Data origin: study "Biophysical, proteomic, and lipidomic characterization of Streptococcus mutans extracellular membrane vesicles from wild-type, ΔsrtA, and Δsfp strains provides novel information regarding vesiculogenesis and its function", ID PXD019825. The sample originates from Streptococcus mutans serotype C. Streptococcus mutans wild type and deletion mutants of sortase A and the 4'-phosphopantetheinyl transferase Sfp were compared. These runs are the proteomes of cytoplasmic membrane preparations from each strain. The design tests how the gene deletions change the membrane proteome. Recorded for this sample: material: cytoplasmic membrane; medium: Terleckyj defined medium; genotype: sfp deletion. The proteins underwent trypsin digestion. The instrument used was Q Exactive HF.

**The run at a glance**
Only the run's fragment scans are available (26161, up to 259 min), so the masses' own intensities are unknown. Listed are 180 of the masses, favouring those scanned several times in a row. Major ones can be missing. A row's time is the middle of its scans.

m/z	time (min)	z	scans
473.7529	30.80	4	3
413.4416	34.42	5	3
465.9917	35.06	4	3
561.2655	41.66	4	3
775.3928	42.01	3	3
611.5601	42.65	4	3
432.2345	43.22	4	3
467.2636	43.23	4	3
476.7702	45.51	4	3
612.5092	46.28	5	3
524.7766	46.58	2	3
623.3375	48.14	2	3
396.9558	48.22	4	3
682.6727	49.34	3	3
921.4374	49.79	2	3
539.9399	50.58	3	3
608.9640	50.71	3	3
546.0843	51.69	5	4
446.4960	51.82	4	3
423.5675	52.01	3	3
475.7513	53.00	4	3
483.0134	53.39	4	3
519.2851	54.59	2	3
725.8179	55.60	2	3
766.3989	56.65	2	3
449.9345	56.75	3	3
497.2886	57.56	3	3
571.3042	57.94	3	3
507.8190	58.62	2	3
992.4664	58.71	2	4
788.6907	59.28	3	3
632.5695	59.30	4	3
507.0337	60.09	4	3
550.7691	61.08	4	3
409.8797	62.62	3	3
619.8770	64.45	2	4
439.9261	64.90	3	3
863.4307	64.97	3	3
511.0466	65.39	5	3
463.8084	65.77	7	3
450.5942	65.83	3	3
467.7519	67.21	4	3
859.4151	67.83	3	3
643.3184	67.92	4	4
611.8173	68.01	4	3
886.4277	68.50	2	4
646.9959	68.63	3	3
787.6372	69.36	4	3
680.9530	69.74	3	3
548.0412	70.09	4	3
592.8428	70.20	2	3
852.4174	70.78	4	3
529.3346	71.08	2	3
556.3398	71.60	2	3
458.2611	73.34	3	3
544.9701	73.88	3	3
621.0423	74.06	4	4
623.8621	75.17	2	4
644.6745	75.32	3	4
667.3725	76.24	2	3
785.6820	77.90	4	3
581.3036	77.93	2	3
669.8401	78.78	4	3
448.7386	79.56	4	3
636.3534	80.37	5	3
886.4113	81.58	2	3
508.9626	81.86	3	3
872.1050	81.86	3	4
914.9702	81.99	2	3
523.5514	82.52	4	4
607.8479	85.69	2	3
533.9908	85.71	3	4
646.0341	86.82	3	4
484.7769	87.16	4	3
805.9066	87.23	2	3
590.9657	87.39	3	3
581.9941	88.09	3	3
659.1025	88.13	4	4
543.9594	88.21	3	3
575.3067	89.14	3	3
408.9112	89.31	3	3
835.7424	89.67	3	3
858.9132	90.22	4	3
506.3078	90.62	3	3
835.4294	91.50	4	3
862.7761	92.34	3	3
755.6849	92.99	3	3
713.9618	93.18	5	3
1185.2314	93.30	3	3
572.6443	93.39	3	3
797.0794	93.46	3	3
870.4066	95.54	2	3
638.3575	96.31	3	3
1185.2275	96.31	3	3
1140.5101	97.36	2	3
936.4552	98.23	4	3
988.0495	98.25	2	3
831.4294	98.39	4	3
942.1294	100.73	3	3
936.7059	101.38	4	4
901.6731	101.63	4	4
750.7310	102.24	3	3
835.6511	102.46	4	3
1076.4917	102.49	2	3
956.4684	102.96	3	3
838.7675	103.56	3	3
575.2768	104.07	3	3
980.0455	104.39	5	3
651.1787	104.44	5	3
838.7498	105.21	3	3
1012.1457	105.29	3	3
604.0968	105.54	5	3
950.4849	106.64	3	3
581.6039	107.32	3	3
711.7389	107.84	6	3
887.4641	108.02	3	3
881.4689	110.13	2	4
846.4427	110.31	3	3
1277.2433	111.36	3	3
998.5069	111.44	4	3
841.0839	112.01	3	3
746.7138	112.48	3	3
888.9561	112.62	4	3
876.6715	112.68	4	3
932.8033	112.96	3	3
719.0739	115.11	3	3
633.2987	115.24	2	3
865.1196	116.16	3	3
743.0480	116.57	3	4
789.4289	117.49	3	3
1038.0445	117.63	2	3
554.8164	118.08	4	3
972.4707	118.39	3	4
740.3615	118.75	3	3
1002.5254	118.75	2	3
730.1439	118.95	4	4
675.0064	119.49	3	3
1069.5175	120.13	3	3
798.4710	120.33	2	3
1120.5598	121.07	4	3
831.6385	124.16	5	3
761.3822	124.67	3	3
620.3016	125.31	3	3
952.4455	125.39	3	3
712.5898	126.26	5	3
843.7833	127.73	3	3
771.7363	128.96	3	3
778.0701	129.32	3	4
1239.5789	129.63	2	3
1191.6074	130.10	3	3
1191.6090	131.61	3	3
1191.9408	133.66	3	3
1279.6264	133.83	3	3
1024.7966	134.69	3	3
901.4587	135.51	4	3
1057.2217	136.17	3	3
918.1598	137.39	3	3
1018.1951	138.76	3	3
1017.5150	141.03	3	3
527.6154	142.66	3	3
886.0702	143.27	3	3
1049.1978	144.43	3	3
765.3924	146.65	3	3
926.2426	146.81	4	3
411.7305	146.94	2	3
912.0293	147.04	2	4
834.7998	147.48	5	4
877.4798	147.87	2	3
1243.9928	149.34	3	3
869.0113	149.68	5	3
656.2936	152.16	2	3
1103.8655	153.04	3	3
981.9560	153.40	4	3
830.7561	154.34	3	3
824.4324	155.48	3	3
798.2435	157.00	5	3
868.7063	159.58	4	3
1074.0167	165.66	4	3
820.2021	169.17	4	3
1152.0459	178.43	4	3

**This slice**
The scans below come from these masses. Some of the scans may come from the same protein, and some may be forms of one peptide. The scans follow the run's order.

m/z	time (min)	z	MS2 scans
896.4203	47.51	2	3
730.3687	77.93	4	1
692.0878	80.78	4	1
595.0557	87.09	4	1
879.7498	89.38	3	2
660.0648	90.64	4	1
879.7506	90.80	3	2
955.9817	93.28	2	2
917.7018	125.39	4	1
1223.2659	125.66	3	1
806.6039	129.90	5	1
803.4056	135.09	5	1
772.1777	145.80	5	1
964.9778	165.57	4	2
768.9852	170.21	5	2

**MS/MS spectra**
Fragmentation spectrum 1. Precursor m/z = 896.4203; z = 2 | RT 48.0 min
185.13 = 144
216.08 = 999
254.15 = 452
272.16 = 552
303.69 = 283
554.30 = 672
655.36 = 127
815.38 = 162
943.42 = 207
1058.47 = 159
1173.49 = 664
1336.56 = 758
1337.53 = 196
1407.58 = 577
Peaks accounted for: 554.30 (y5), 655.36 (y6 +T), 815.38 (y7 +C(cam)), 1058.47 (y9 +DQ), 1173.49 (y10 +D), 1336.56 (y11 +Y), 1407.58 (y12 +A), 185.13 (b2 +LA), 272.16 (b3 +S), 254.15 (b3-H2O)
Proposed peptides:
1. LASLAYDDQC(cam)TPANPR	almost certain
From: Aldehyde-alcohol dehydrogenase (adhE, A0AAX1K2M4)

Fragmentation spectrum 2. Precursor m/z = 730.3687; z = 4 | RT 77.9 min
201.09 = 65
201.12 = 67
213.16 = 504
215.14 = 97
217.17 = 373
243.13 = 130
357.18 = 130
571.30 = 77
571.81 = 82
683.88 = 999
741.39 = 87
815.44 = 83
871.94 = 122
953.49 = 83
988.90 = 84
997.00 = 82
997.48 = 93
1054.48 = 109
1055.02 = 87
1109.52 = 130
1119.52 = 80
Peaks accounted for: 571.30 (y10^2), 683.88 (y12^2 +PK), 741.39 (y13^2 +D), 871.94 (y15^2 +NF), 953.49 (y16^2 +Y), 997.00 (y17^2 +S), 213.16 (b2 +LV), 215.14 (internal TL), 243.13 (internal IE), 357.18 (internal IEN), 571.81 (y10^2 M+1)
Proposed peptides:
1. LVIENLEDSYNFDPKNPTLRGEQAR	highly likely
From: Aldehyde-alcohol dehydrogenase (adhE, A0AAX1K2M4)

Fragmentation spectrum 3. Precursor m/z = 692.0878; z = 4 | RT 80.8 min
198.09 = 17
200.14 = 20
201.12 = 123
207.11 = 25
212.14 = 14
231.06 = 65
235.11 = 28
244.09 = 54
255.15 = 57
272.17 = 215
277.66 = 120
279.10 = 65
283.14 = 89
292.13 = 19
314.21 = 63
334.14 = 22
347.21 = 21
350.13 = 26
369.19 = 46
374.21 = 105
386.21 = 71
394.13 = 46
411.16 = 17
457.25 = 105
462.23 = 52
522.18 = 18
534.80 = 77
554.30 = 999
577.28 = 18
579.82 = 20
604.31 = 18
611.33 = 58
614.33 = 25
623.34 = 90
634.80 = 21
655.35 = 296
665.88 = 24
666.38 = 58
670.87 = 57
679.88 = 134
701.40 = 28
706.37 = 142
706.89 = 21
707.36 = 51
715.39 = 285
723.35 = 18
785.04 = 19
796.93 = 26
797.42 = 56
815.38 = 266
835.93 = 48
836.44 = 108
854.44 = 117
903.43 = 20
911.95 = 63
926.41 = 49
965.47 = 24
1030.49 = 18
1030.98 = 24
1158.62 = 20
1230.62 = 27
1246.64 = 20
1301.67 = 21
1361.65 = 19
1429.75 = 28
Against scan 1, this peptide measures about 973.50 Da heavier. Shared peaks include scan 1's y5, y6 and y7. Shifted by that mass: scan 1's b2 to 1158.62 (b11 here).
Peaks accounted for: 272.17 (y2 +PR), 386.21 (y3 +N), 457.25 (y4 +A), 554.30 (y5 +P), 277.66 (y5^2), 655.35 (y6 +T), 815.38 (y7 +C(cam)), 200.14 (b2 +KA), 347.21 (b3 +F), 462.23 (b4 +D), 604.31 (b6 +AA), 1158.62 (b11), 579.82 (b11^2), 623.34 (b12^2 +S), 679.88 (b13^2 +L), 715.39 (b14^2 +A), 796.93 (b15^2 +Y), 854.44 (b16^2 +D), 911.95 (b17^2 +D), 255.15 (y2-NH3), 369.19 (y3-NH3), 926.41 (y8-NH3), 965.47 (y17-H2O^2), 614.33 (b12-H2O^2), 670.87 (b13-H2O^2), 706.89 (b14-NH3^2), 903.43 (b17-NH3^2), 201.12 (internal SL), 207.11 (internal AY-CO), 231.06 (internal DD), 235.11 (internal AY), 244.09 (internal DQ), 279.10 (internal YD), 283.14 (internal PAN), 334.14 (internal AFD), 350.13 (internal AYD), 394.13 (internal YDD), 522.18 (internal YDDQ)
Proposed peptides:
1. KAFDAAVDRLASLAYDDQC(cam)TPANPR	almost certain
From: Aldehyde-alcohol dehydrogenase (adhE, A0AAX1K2M4)

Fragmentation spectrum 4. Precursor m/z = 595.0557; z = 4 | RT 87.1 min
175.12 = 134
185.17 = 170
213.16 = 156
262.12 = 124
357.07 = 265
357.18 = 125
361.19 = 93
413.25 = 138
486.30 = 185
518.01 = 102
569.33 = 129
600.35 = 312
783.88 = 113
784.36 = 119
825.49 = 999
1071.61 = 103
Peaks accounted for: 175.12 (y1 +R), 486.30 (y4 +PTL), 600.35 (y5 +N), 825.49 (y7 +PK), 413.25 (y7^2), 783.88 (y13^2), 213.16 (b2 +LV), 569.33 (b5 +IEN), 185.17 (a2), 262.12 (internal NF), 357.18 (internal IEN)
Proposed peptides:
1. LVIENLEDSYNFDPKNPTLR	highly likely
From: Aldehyde-alcohol dehydrogenase (adhE, A0AAX1K2M4)

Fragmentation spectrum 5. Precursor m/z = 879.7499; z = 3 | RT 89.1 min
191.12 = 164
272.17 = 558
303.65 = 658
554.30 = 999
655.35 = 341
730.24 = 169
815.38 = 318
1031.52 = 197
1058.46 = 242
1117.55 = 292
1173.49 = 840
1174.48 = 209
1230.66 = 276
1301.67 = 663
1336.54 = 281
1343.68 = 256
Compared with scan 3, the neutral mass is about 128.09 Da lighter. Recurring here: that scan's y2, y5, y6 and y7.
Peaks accounted for: 272.17 (y2 +PR), 554.30 (y5 +PAN), 655.35 (y6 +T), 815.38 (y7 +C(cam)), 1058.46 (y9 +DQ), 1173.49 (y10 +D), 1336.54 (y11 +Y), 1117.55 (b11), 1230.66 (b12 +L), 1301.67 (b13 +A), 191.12 (a2)
Proposed peptides:
1. AFDAAVDRLASLAYDDQC(cam)TPANPR	highly likely
From: Aldehyde-alcohol dehydrogenase (adhE, A0AAX1K2M4)

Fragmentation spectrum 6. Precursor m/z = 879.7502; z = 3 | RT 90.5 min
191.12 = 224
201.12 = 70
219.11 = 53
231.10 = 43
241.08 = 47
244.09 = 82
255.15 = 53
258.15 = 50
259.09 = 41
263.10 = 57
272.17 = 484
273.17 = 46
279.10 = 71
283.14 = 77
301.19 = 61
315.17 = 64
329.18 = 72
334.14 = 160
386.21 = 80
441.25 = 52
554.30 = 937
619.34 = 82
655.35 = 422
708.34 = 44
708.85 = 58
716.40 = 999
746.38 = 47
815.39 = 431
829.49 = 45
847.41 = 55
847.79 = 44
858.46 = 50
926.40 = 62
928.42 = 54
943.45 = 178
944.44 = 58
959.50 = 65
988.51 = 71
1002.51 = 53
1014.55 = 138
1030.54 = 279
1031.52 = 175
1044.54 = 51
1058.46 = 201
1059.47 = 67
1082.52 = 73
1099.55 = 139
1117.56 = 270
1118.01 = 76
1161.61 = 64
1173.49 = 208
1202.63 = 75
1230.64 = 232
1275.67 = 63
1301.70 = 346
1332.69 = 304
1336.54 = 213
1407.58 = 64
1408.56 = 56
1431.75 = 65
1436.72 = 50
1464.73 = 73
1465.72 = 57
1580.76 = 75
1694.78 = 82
Same precursor as scan 5. The peaks in common include scan 5's b13, y2, y5, y6, y7, y9, y10 and y11.
Peaks accounted for: 272.17 (y2 +PR), 386.21 (y3 +N), 554.30 (y5 +PA), 655.35 (y6 +T), 815.39 (y7 +C(cam)), 943.45 (y8 +Q), 1058.46 (y9 +D), 1173.49 (y10 +D), 1336.54 (y11 +Y), 1407.58 (y12 +A), 219.11 (b2 +AF), 334.14 (b3 +D), 959.50 (b9), 1030.54 (b10 +A), 1117.56 (b11 +S), 1230.64 (b12 +L), 1301.70 (b13 +A), 1464.73 (b14 +Y), 1694.78 (b16 +DD), 255.15 (y2-NH3), 1099.55 (b11-H2O), 1118.01 (b21-NH3^2), 191.12 (a2), 244.09 (internal DQ), 263.10 (internal FD), 279.10 (internal YD), 283.14 (internal PAN)
Proposed peptides:
1. AFDAAVDRLASLAYDDQC(cam)TPANPR	almost certain
From: Aldehyde-alcohol dehydrogenase (adhE, A0AAX1K2M4)
Likely interfering peptide: ISGAVGNFANIPPFVEK (2+), giving 201.12 (b2), 329.18 (b4), 619.34 (y5), 716.40 (y6), 746.38 (b8), 1014.55 (y9), 1044.54 (b11), 1275.67 (y11), 1332.69 (y12), 1431.75 (y13)

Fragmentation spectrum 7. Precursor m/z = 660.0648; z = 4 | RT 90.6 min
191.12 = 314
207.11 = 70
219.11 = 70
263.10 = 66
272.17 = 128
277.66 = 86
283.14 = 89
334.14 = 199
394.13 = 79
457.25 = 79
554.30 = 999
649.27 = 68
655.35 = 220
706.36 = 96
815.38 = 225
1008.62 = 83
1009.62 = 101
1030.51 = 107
Same neutral mass as scan 6, at another charge and at about the same time. Recurring here: scan 6's b2, b3, b10, y2, y5, y6 and y7.
Peaks accounted for: 272.17 (y2 +PR), 457.25 (y4 +AN), 554.30 (y5 +P), 277.66 (y5^2), 655.35 (y6 +T), 815.38 (y7 +C(cam)), 219.11 (b2 +AF), 334.14 (b3 +D), 1030.51 (b10), 191.12 (a2), 263.10 (internal FD), 283.14 (internal PAN), 394.13 (internal YDD)
Proposed peptides:
1. AFDAAVDRLASLAYDDQC(cam)TPANPR	highly likely
From: Aldehyde-alcohol dehydrogenase (adhE, A0AAX1K2M4)

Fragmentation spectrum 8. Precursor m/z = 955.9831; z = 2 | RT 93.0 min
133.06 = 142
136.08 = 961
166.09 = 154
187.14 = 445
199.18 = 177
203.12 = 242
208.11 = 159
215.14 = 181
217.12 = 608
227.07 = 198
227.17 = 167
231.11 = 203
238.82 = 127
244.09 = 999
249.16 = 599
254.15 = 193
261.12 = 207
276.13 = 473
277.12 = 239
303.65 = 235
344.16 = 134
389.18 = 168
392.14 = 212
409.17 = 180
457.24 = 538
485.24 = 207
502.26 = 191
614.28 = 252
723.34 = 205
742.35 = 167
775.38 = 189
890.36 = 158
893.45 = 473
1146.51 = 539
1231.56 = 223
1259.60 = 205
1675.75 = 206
Peaks accounted for: 166.09 (y1 +F), 409.17 (y3 +DQ), 389.18 (b3 +QPY), 502.26 (b4 +I), 276.13 (y2-H2O), 277.12 (y2-NH3), 392.14 (y3-NH3), 208.11 (b2-H2O), 485.24 (b4-NH3), 614.28 (b5-NH3), 742.35 (b6-H2O), 890.36 (b7-NH3), 1146.51 (b9-NH3), 1259.60 (b10-NH3), 136.08 (immonium Y)
Proposed peptides:
1. QPYIEEM(ox)KQLLIDQF	highly likely
From: Aldehyde-alcohol dehydrogenase (adhE, A0AAX1K2M4)

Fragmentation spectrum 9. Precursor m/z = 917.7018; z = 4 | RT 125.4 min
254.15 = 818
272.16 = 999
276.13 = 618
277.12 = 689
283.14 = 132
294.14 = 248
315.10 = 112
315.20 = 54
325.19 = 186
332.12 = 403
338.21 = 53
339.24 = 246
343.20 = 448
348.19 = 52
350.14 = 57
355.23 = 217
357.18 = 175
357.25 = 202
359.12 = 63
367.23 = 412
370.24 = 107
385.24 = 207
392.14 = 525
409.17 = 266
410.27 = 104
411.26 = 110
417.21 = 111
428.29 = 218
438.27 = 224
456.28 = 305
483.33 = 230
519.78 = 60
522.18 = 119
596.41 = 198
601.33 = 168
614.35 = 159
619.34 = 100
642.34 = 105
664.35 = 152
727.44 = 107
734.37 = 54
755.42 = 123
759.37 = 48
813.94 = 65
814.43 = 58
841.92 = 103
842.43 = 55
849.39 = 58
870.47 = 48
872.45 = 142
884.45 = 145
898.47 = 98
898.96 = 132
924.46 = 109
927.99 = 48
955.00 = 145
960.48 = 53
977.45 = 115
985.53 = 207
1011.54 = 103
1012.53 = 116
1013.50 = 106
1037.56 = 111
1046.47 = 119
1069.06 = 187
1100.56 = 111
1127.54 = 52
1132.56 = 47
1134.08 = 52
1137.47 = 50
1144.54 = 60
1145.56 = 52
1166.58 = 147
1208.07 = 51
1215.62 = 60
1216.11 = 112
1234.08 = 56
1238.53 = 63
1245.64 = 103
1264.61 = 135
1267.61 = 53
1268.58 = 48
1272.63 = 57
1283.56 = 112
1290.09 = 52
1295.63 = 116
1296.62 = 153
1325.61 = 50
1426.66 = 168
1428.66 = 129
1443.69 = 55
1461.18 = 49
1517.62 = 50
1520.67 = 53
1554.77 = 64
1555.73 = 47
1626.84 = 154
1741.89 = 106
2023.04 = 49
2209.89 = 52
Peaks accounted for: 294.14 (y2 +QF), 409.17 (y3 +D), 1215.62 (y20^2), 272.16 (b3 +LAS), 385.24 (b4 +L), 456.28 (b5 +A), 619.34 (b6 +Y), 734.37 (b7 +D), 849.39 (b8 +D), 977.45 (b9 +Q), 1238.53 (b11 +C(cam)T), 1520.67 (b14 +PAN), 276.13 (y2-H2O), 277.12 (y2-NH3), 392.14 (y3-NH3), 254.15 (b3-H2O), 367.23 (b4-H2O), 438.27 (b5-H2O), 601.33 (b6-H2O), 357.25 (a4), 428.29 (a5), 283.14 (internal PAN), 343.20 (internal ASLA), 348.19 (internal LAY), 350.14 (internal AYD), 355.23 (internal QLL), 357.18 (internal IDQ), 370.24 (internal KQL), 483.33 (internal KQLL), 522.18 (internal YDDQ), 664.35 (internal PANPRQ), 755.42 (internal PRQPYI), 1216.11 (y20^2 M+1)
Proposed peptides:
1. LASLAYDDQC(cam)TPANPRQPYIEEMKQLLIDQF	highly likely
From: Aldehyde-alcohol dehydrogenase (adhE, A0AAX1K2M4)

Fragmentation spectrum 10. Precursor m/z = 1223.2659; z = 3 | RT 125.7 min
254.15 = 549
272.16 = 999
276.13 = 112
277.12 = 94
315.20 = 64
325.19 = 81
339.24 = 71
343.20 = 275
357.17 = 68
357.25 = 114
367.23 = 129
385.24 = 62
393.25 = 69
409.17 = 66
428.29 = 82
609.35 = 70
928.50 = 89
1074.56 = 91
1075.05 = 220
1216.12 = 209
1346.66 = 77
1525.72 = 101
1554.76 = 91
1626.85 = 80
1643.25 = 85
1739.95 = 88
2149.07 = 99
The same neutral mass as scan 9, in a different charge state and at about the same time. Shared peaks include that scan's b3, b4 and y3.
Peaks accounted for: 409.17 (y3 +DQF), 1074.56 (y17^2), 272.16 (b3 +LAS), 385.24 (b4 +L), 276.13 (y2-H2O), 277.12 (y2-NH3), 254.15 (b3-H2O), 367.23 (b4-H2O), 357.25 (a4), 343.20 (internal ASLA), 357.17 (internal IDQ)
Proposed peptides:
1. LASLAYDDQC(cam)TPANPRQPYIEEMKQLLIDQF	about even
From: Aldehyde-alcohol dehydrogenase (adhE, A0AAX1K2M4), if the peptide is right

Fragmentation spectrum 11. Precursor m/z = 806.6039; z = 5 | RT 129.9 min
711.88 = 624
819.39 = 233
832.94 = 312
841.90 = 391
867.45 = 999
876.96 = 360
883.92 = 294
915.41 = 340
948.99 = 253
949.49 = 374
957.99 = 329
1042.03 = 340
Peaks accounted for: 841.90 (y14^2), 915.41 (y15^2 +M(ox)), 711.88 (b14^2), 832.94 (b16^2 +LE), 957.99 (b18^2 +SY), 867.45 (b17-H2O^2), 948.99 (b18-H2O^2), 949.49 (b18-NH3^2), 1042.03 (b20-H2O^2)
Proposed peptides:
1. RTVALSGLDTLSHALESYVSVM(ox)ASDFTRPWSM(ox)EAIR	about even
From: Aldehyde-alcohol dehydrogenase (adhE, A0AAX1K2M4), if the peptide is right

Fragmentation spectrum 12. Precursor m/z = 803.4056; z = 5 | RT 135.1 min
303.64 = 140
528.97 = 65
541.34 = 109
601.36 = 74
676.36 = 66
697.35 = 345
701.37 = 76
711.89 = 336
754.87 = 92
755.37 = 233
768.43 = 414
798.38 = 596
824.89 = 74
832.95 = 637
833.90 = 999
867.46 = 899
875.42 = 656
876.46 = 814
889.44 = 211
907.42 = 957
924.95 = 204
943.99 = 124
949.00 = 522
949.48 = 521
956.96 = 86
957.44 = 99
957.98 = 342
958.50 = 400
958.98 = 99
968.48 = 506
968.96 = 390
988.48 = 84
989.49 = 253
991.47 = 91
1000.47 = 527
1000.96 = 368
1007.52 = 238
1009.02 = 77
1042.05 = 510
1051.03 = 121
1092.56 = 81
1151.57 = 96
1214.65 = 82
Peaks accounted for: 989.49 (y8), 697.35 (y11^2 +FTR), 754.87 (y12^2 +D), 798.38 (y13^2 +S), 833.90 (y14^2 +A), 907.42 (y15^2 +M(ox)), 956.96 (y16^2 +V), 1000.47 (y17^2 +S), 541.34 (b5), 1214.65 (b12), 676.36 (b13^2 +H), 711.89 (b14^2 +A), 768.43 (b15^2 +L), 832.95 (b16^2 +E), 876.46 (b17^2 +S), 957.98 (b18^2 +Y), 1007.52 (b19^2 +V), 1051.03 (b20^2 +S), 875.42 (y7-NH3), 824.89 (y14-H2O^2), 991.47 (y17-H2O^2), 867.46 (b17-H2O^2), 949.00 (b18-H2O^2), 949.48 (b18-NH3^2), 1042.05 (b20-H2O^2)
Proposed peptides:
1. RTVALSGLDTLSHALESYVSVM(ox)ASDFTRPWSMEAIR	highly likely
From: Aldehyde-alcohol dehydrogenase (adhE, A0AAX1K2M4)

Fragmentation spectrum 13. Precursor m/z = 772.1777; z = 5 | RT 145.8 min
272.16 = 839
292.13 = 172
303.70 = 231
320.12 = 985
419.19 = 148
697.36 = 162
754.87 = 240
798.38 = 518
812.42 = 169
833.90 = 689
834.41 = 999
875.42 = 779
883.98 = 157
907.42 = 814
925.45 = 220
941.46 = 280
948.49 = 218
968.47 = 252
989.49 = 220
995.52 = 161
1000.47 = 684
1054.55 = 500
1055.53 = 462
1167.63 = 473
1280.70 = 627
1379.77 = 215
Relative to scan 12, the neutral mass is about 156.14 Da lighter. Shared peaks include that scan's y8, y11^2, y12^2, y13^2, y14^2, y15^2 and y17^2.
Peaks accounted for: 989.49 (y8), 697.36 (y11^2 +FTR), 754.87 (y12^2 +D), 798.38 (y13^2 +S), 833.90 (y14^2 +A), 907.42 (y15^2 +M(ox)), 1000.47 (y17^2 +SV), 272.16 (b3 +TVA), 1379.77 (b14), 875.42 (y7-NH3), 834.41 (y14^2 M+1)
Proposed peptides:
1. TVALSGLDTLSHALESYVSVM(ox)ASDFTRPWSMEAIR	highly likely
From: Aldehyde-alcohol dehydrogenase (adhE, A0AAX1K2M4)

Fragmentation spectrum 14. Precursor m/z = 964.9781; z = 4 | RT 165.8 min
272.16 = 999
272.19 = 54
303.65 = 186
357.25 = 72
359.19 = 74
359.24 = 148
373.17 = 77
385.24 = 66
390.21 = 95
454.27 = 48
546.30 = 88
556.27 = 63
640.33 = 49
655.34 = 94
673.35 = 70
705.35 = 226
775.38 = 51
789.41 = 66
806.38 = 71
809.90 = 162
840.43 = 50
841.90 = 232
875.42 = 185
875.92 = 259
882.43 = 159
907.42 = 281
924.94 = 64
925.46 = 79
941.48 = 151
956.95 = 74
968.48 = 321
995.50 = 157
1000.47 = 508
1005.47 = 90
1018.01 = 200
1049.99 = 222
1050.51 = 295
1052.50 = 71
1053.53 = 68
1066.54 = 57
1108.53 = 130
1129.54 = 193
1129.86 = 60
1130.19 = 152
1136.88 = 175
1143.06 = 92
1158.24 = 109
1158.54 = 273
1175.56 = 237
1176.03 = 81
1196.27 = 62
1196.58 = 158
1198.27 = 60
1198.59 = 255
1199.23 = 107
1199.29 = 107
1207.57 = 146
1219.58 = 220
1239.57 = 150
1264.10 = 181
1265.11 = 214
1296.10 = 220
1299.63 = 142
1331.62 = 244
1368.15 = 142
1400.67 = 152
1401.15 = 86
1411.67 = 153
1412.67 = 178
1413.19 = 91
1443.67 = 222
The same neutral mass as scan 13, at another charge, but 20 min later. A modification may sit on another residue here, which would move the fragments between the two sites. The peaks in common include that scan's b3, y15^2 and y17^2.
Peaks accounted for: 359.24 (y3 +AIR), 1005.47 (y8), 705.35 (y11^2 +FTR), 806.38 (y13^2 +SD), 841.90 (y14^2 +A), 907.42 (y15^2 +M), 956.95 (y16^2 +V), 1000.47 (y17^2 +S), 1049.99 (y18^2 +V), 1239.57 (y21^2 +ESY), 1296.10 (y22^2 +L), 1331.62 (y23^2 +A), 1443.67 (y25^2 +SH), 1158.24 (y31^3), 1219.58 (y33^3 +AL), 272.16 (b3 +TVA), 385.24 (b4 +L), 941.48 (y8-CH4SO), 673.35 (y11-CH4SO^2), 809.90 (y14-CH4SO^2), 875.42 (y15-CH4SO^2), 1018.01 (y18-CH4SO^2), 1207.57 (y21-CH4SO^2), 1299.63 (y23-CH4SO^2), 1411.67 (y25-CH4SO^2), 454.27 (b5-H2O), 840.43 (b9-H2O), 789.41 (b16-H2O^2), 357.25 (a4), 373.17 (internal SGLD), 875.92 (y15-CH4SO^2 M+1)
Proposed peptides:
1. TVALSGLDTLSHALESYVSVMASDFTRPWSM(ox)EAIR	highly likely
From: Aldehyde-alcohol dehydrogenase (adhE, A0AAX1K2M4)
Likely interfering peptide: AVAGEAGVPFFSISGSDFVEMFVGVGASR (3+), giving 390.21 (y4), 546.30 (y6), 556.27 (b7), 655.34 (b8)

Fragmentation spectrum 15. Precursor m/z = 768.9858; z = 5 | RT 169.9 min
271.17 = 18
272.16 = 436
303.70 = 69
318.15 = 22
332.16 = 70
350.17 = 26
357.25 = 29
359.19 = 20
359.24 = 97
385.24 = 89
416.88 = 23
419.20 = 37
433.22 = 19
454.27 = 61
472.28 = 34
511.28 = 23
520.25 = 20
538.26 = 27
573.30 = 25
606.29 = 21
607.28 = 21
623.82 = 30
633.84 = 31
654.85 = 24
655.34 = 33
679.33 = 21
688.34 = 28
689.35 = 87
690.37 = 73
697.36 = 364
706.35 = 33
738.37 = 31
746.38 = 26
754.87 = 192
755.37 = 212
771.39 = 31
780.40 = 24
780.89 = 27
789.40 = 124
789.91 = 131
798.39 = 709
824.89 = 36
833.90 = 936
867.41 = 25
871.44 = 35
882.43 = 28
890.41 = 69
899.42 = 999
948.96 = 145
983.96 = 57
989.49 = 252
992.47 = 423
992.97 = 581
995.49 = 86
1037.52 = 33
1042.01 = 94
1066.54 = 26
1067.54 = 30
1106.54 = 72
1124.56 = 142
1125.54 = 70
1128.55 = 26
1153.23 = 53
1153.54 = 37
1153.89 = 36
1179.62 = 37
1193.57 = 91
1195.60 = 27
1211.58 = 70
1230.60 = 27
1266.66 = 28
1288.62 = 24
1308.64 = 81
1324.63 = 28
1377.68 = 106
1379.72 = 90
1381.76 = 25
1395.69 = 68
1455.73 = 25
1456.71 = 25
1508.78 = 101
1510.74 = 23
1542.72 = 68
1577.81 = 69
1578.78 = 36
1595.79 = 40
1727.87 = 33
Compared with scan 13, the neutral mass is about 15.96 Da lighter. The peaks in common include that scan's b3, y8, y11^2, y12^2, y13^2 and y14^2. Moved by the same mass, divided by the ion's charge: scan 13's y15^2 to 899.42, y17^2 to 992.47.
Peaks accounted for: 359.24 (y3 +AIR), 706.35 (y6 +SME), 989.49 (y8 +PW), 573.30 (y9^2 +R), 623.82 (y10^2 +T), 697.36 (y11^2 +F), 754.87 (y12^2 +D), 798.39 (y13^2 +S), 833.90 (y14^2 +A), 899.42 (y15^2 +M), 948.96 (y16^2 +V), 992.47 (y17^2 +S), 1042.01 (y18^2 +V), 272.16 (b3 +TVA), 385.24 (b4 +L), 472.28 (b5 +S), 1266.66 (b13), 633.84 (b13^2), 690.37 (b14^2 +L), 1508.78 (b15 +E), 271.17 (y2-NH3), 688.34 (y6-H2O), 1128.55 (y9-NH3), 824.89 (y14-H2O^2), 890.41 (y15-H2O^2), 983.96 (y17-NH3^2), 454.27 (b5-H2O), 511.28 (b6-H2O), 1577.81 (b16-H2O), 789.40 (b16-H2O^2), 357.25 (a4), 318.15 (internal SVM), 332.16 (internal SYV-H2O), 350.17 (internal SYV), 520.25 (internal DFTR), 755.37 (y12^2 M+1), 992.97 (y17^2 M+1)
Proposed peptides:
1. TVALSGLDTLSHALESYVSVMASDFTRPWSMEAIR	almost certain
From: Aldehyde-alcohol dehydrogenase (adhE, A0AAX1K2M4)

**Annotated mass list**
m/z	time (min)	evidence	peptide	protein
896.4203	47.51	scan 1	LASLAYDDQC(cam)TPANPR	adhE
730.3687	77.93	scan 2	LVIENLEDSYNFDPKNPTLRGEQAR	adhE
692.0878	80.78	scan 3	KAFDAAVDRLASLAYDDQC(cam)TPANPR	adhE
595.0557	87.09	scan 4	LVIENLEDSYNFDPKNPTLR	adhE
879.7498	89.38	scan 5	AFDAAVDRLASLAYDDQC(cam)TPANPR	adhE
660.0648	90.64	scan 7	AFDAAVDRLASLAYDDQC(cam)TPANPR	adhE
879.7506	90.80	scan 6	AFDAAVDRLASLAYDDQC(cam)TPANPR	adhE
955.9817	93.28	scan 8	QPYIEEM(ox)KQLLIDQF	adhE
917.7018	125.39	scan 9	LASLAYDDQC(cam)TPANPRQPYIEEMKQLLIDQF	adhE
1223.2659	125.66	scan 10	LASLAYDDQC(cam)TPANPRQPYIEEMKQLLIDQF (uncertain)	adhE, if the peptide is right
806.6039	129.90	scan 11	RTVALSGLDTLSHALESYVSVM(ox)ASDFTRPWSM(ox)EAIR (uncertain)	adhE, if the peptide is right
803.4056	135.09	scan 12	RTVALSGLDTLSHALESYVSVM(ox)ASDFTRPWSMEAIR	adhE
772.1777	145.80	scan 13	TVALSGLDTLSHALESYVSVM(ox)ASDFTRPWSMEAIR	adhE
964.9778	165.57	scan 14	TVALSGLDTLSHALESYVSVMASDFTRPWSM(ox)EAIR	adhE
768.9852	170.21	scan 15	TVALSGLDTLSHALESYVSVMASDFTRPWSMEAIR	adhE

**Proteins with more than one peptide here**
- Scans 1, 2, 3, 4, 5, 6, 7, 8, 9, 12, 13, 14 and 15: 9 peptides of Aldehyde-alcohol dehydrogenase (adhE, A0AAX1K2M4). These scans cover residues 669-729 and 850-889 of its 889 residues. Scans 10 and 11 may belong here too.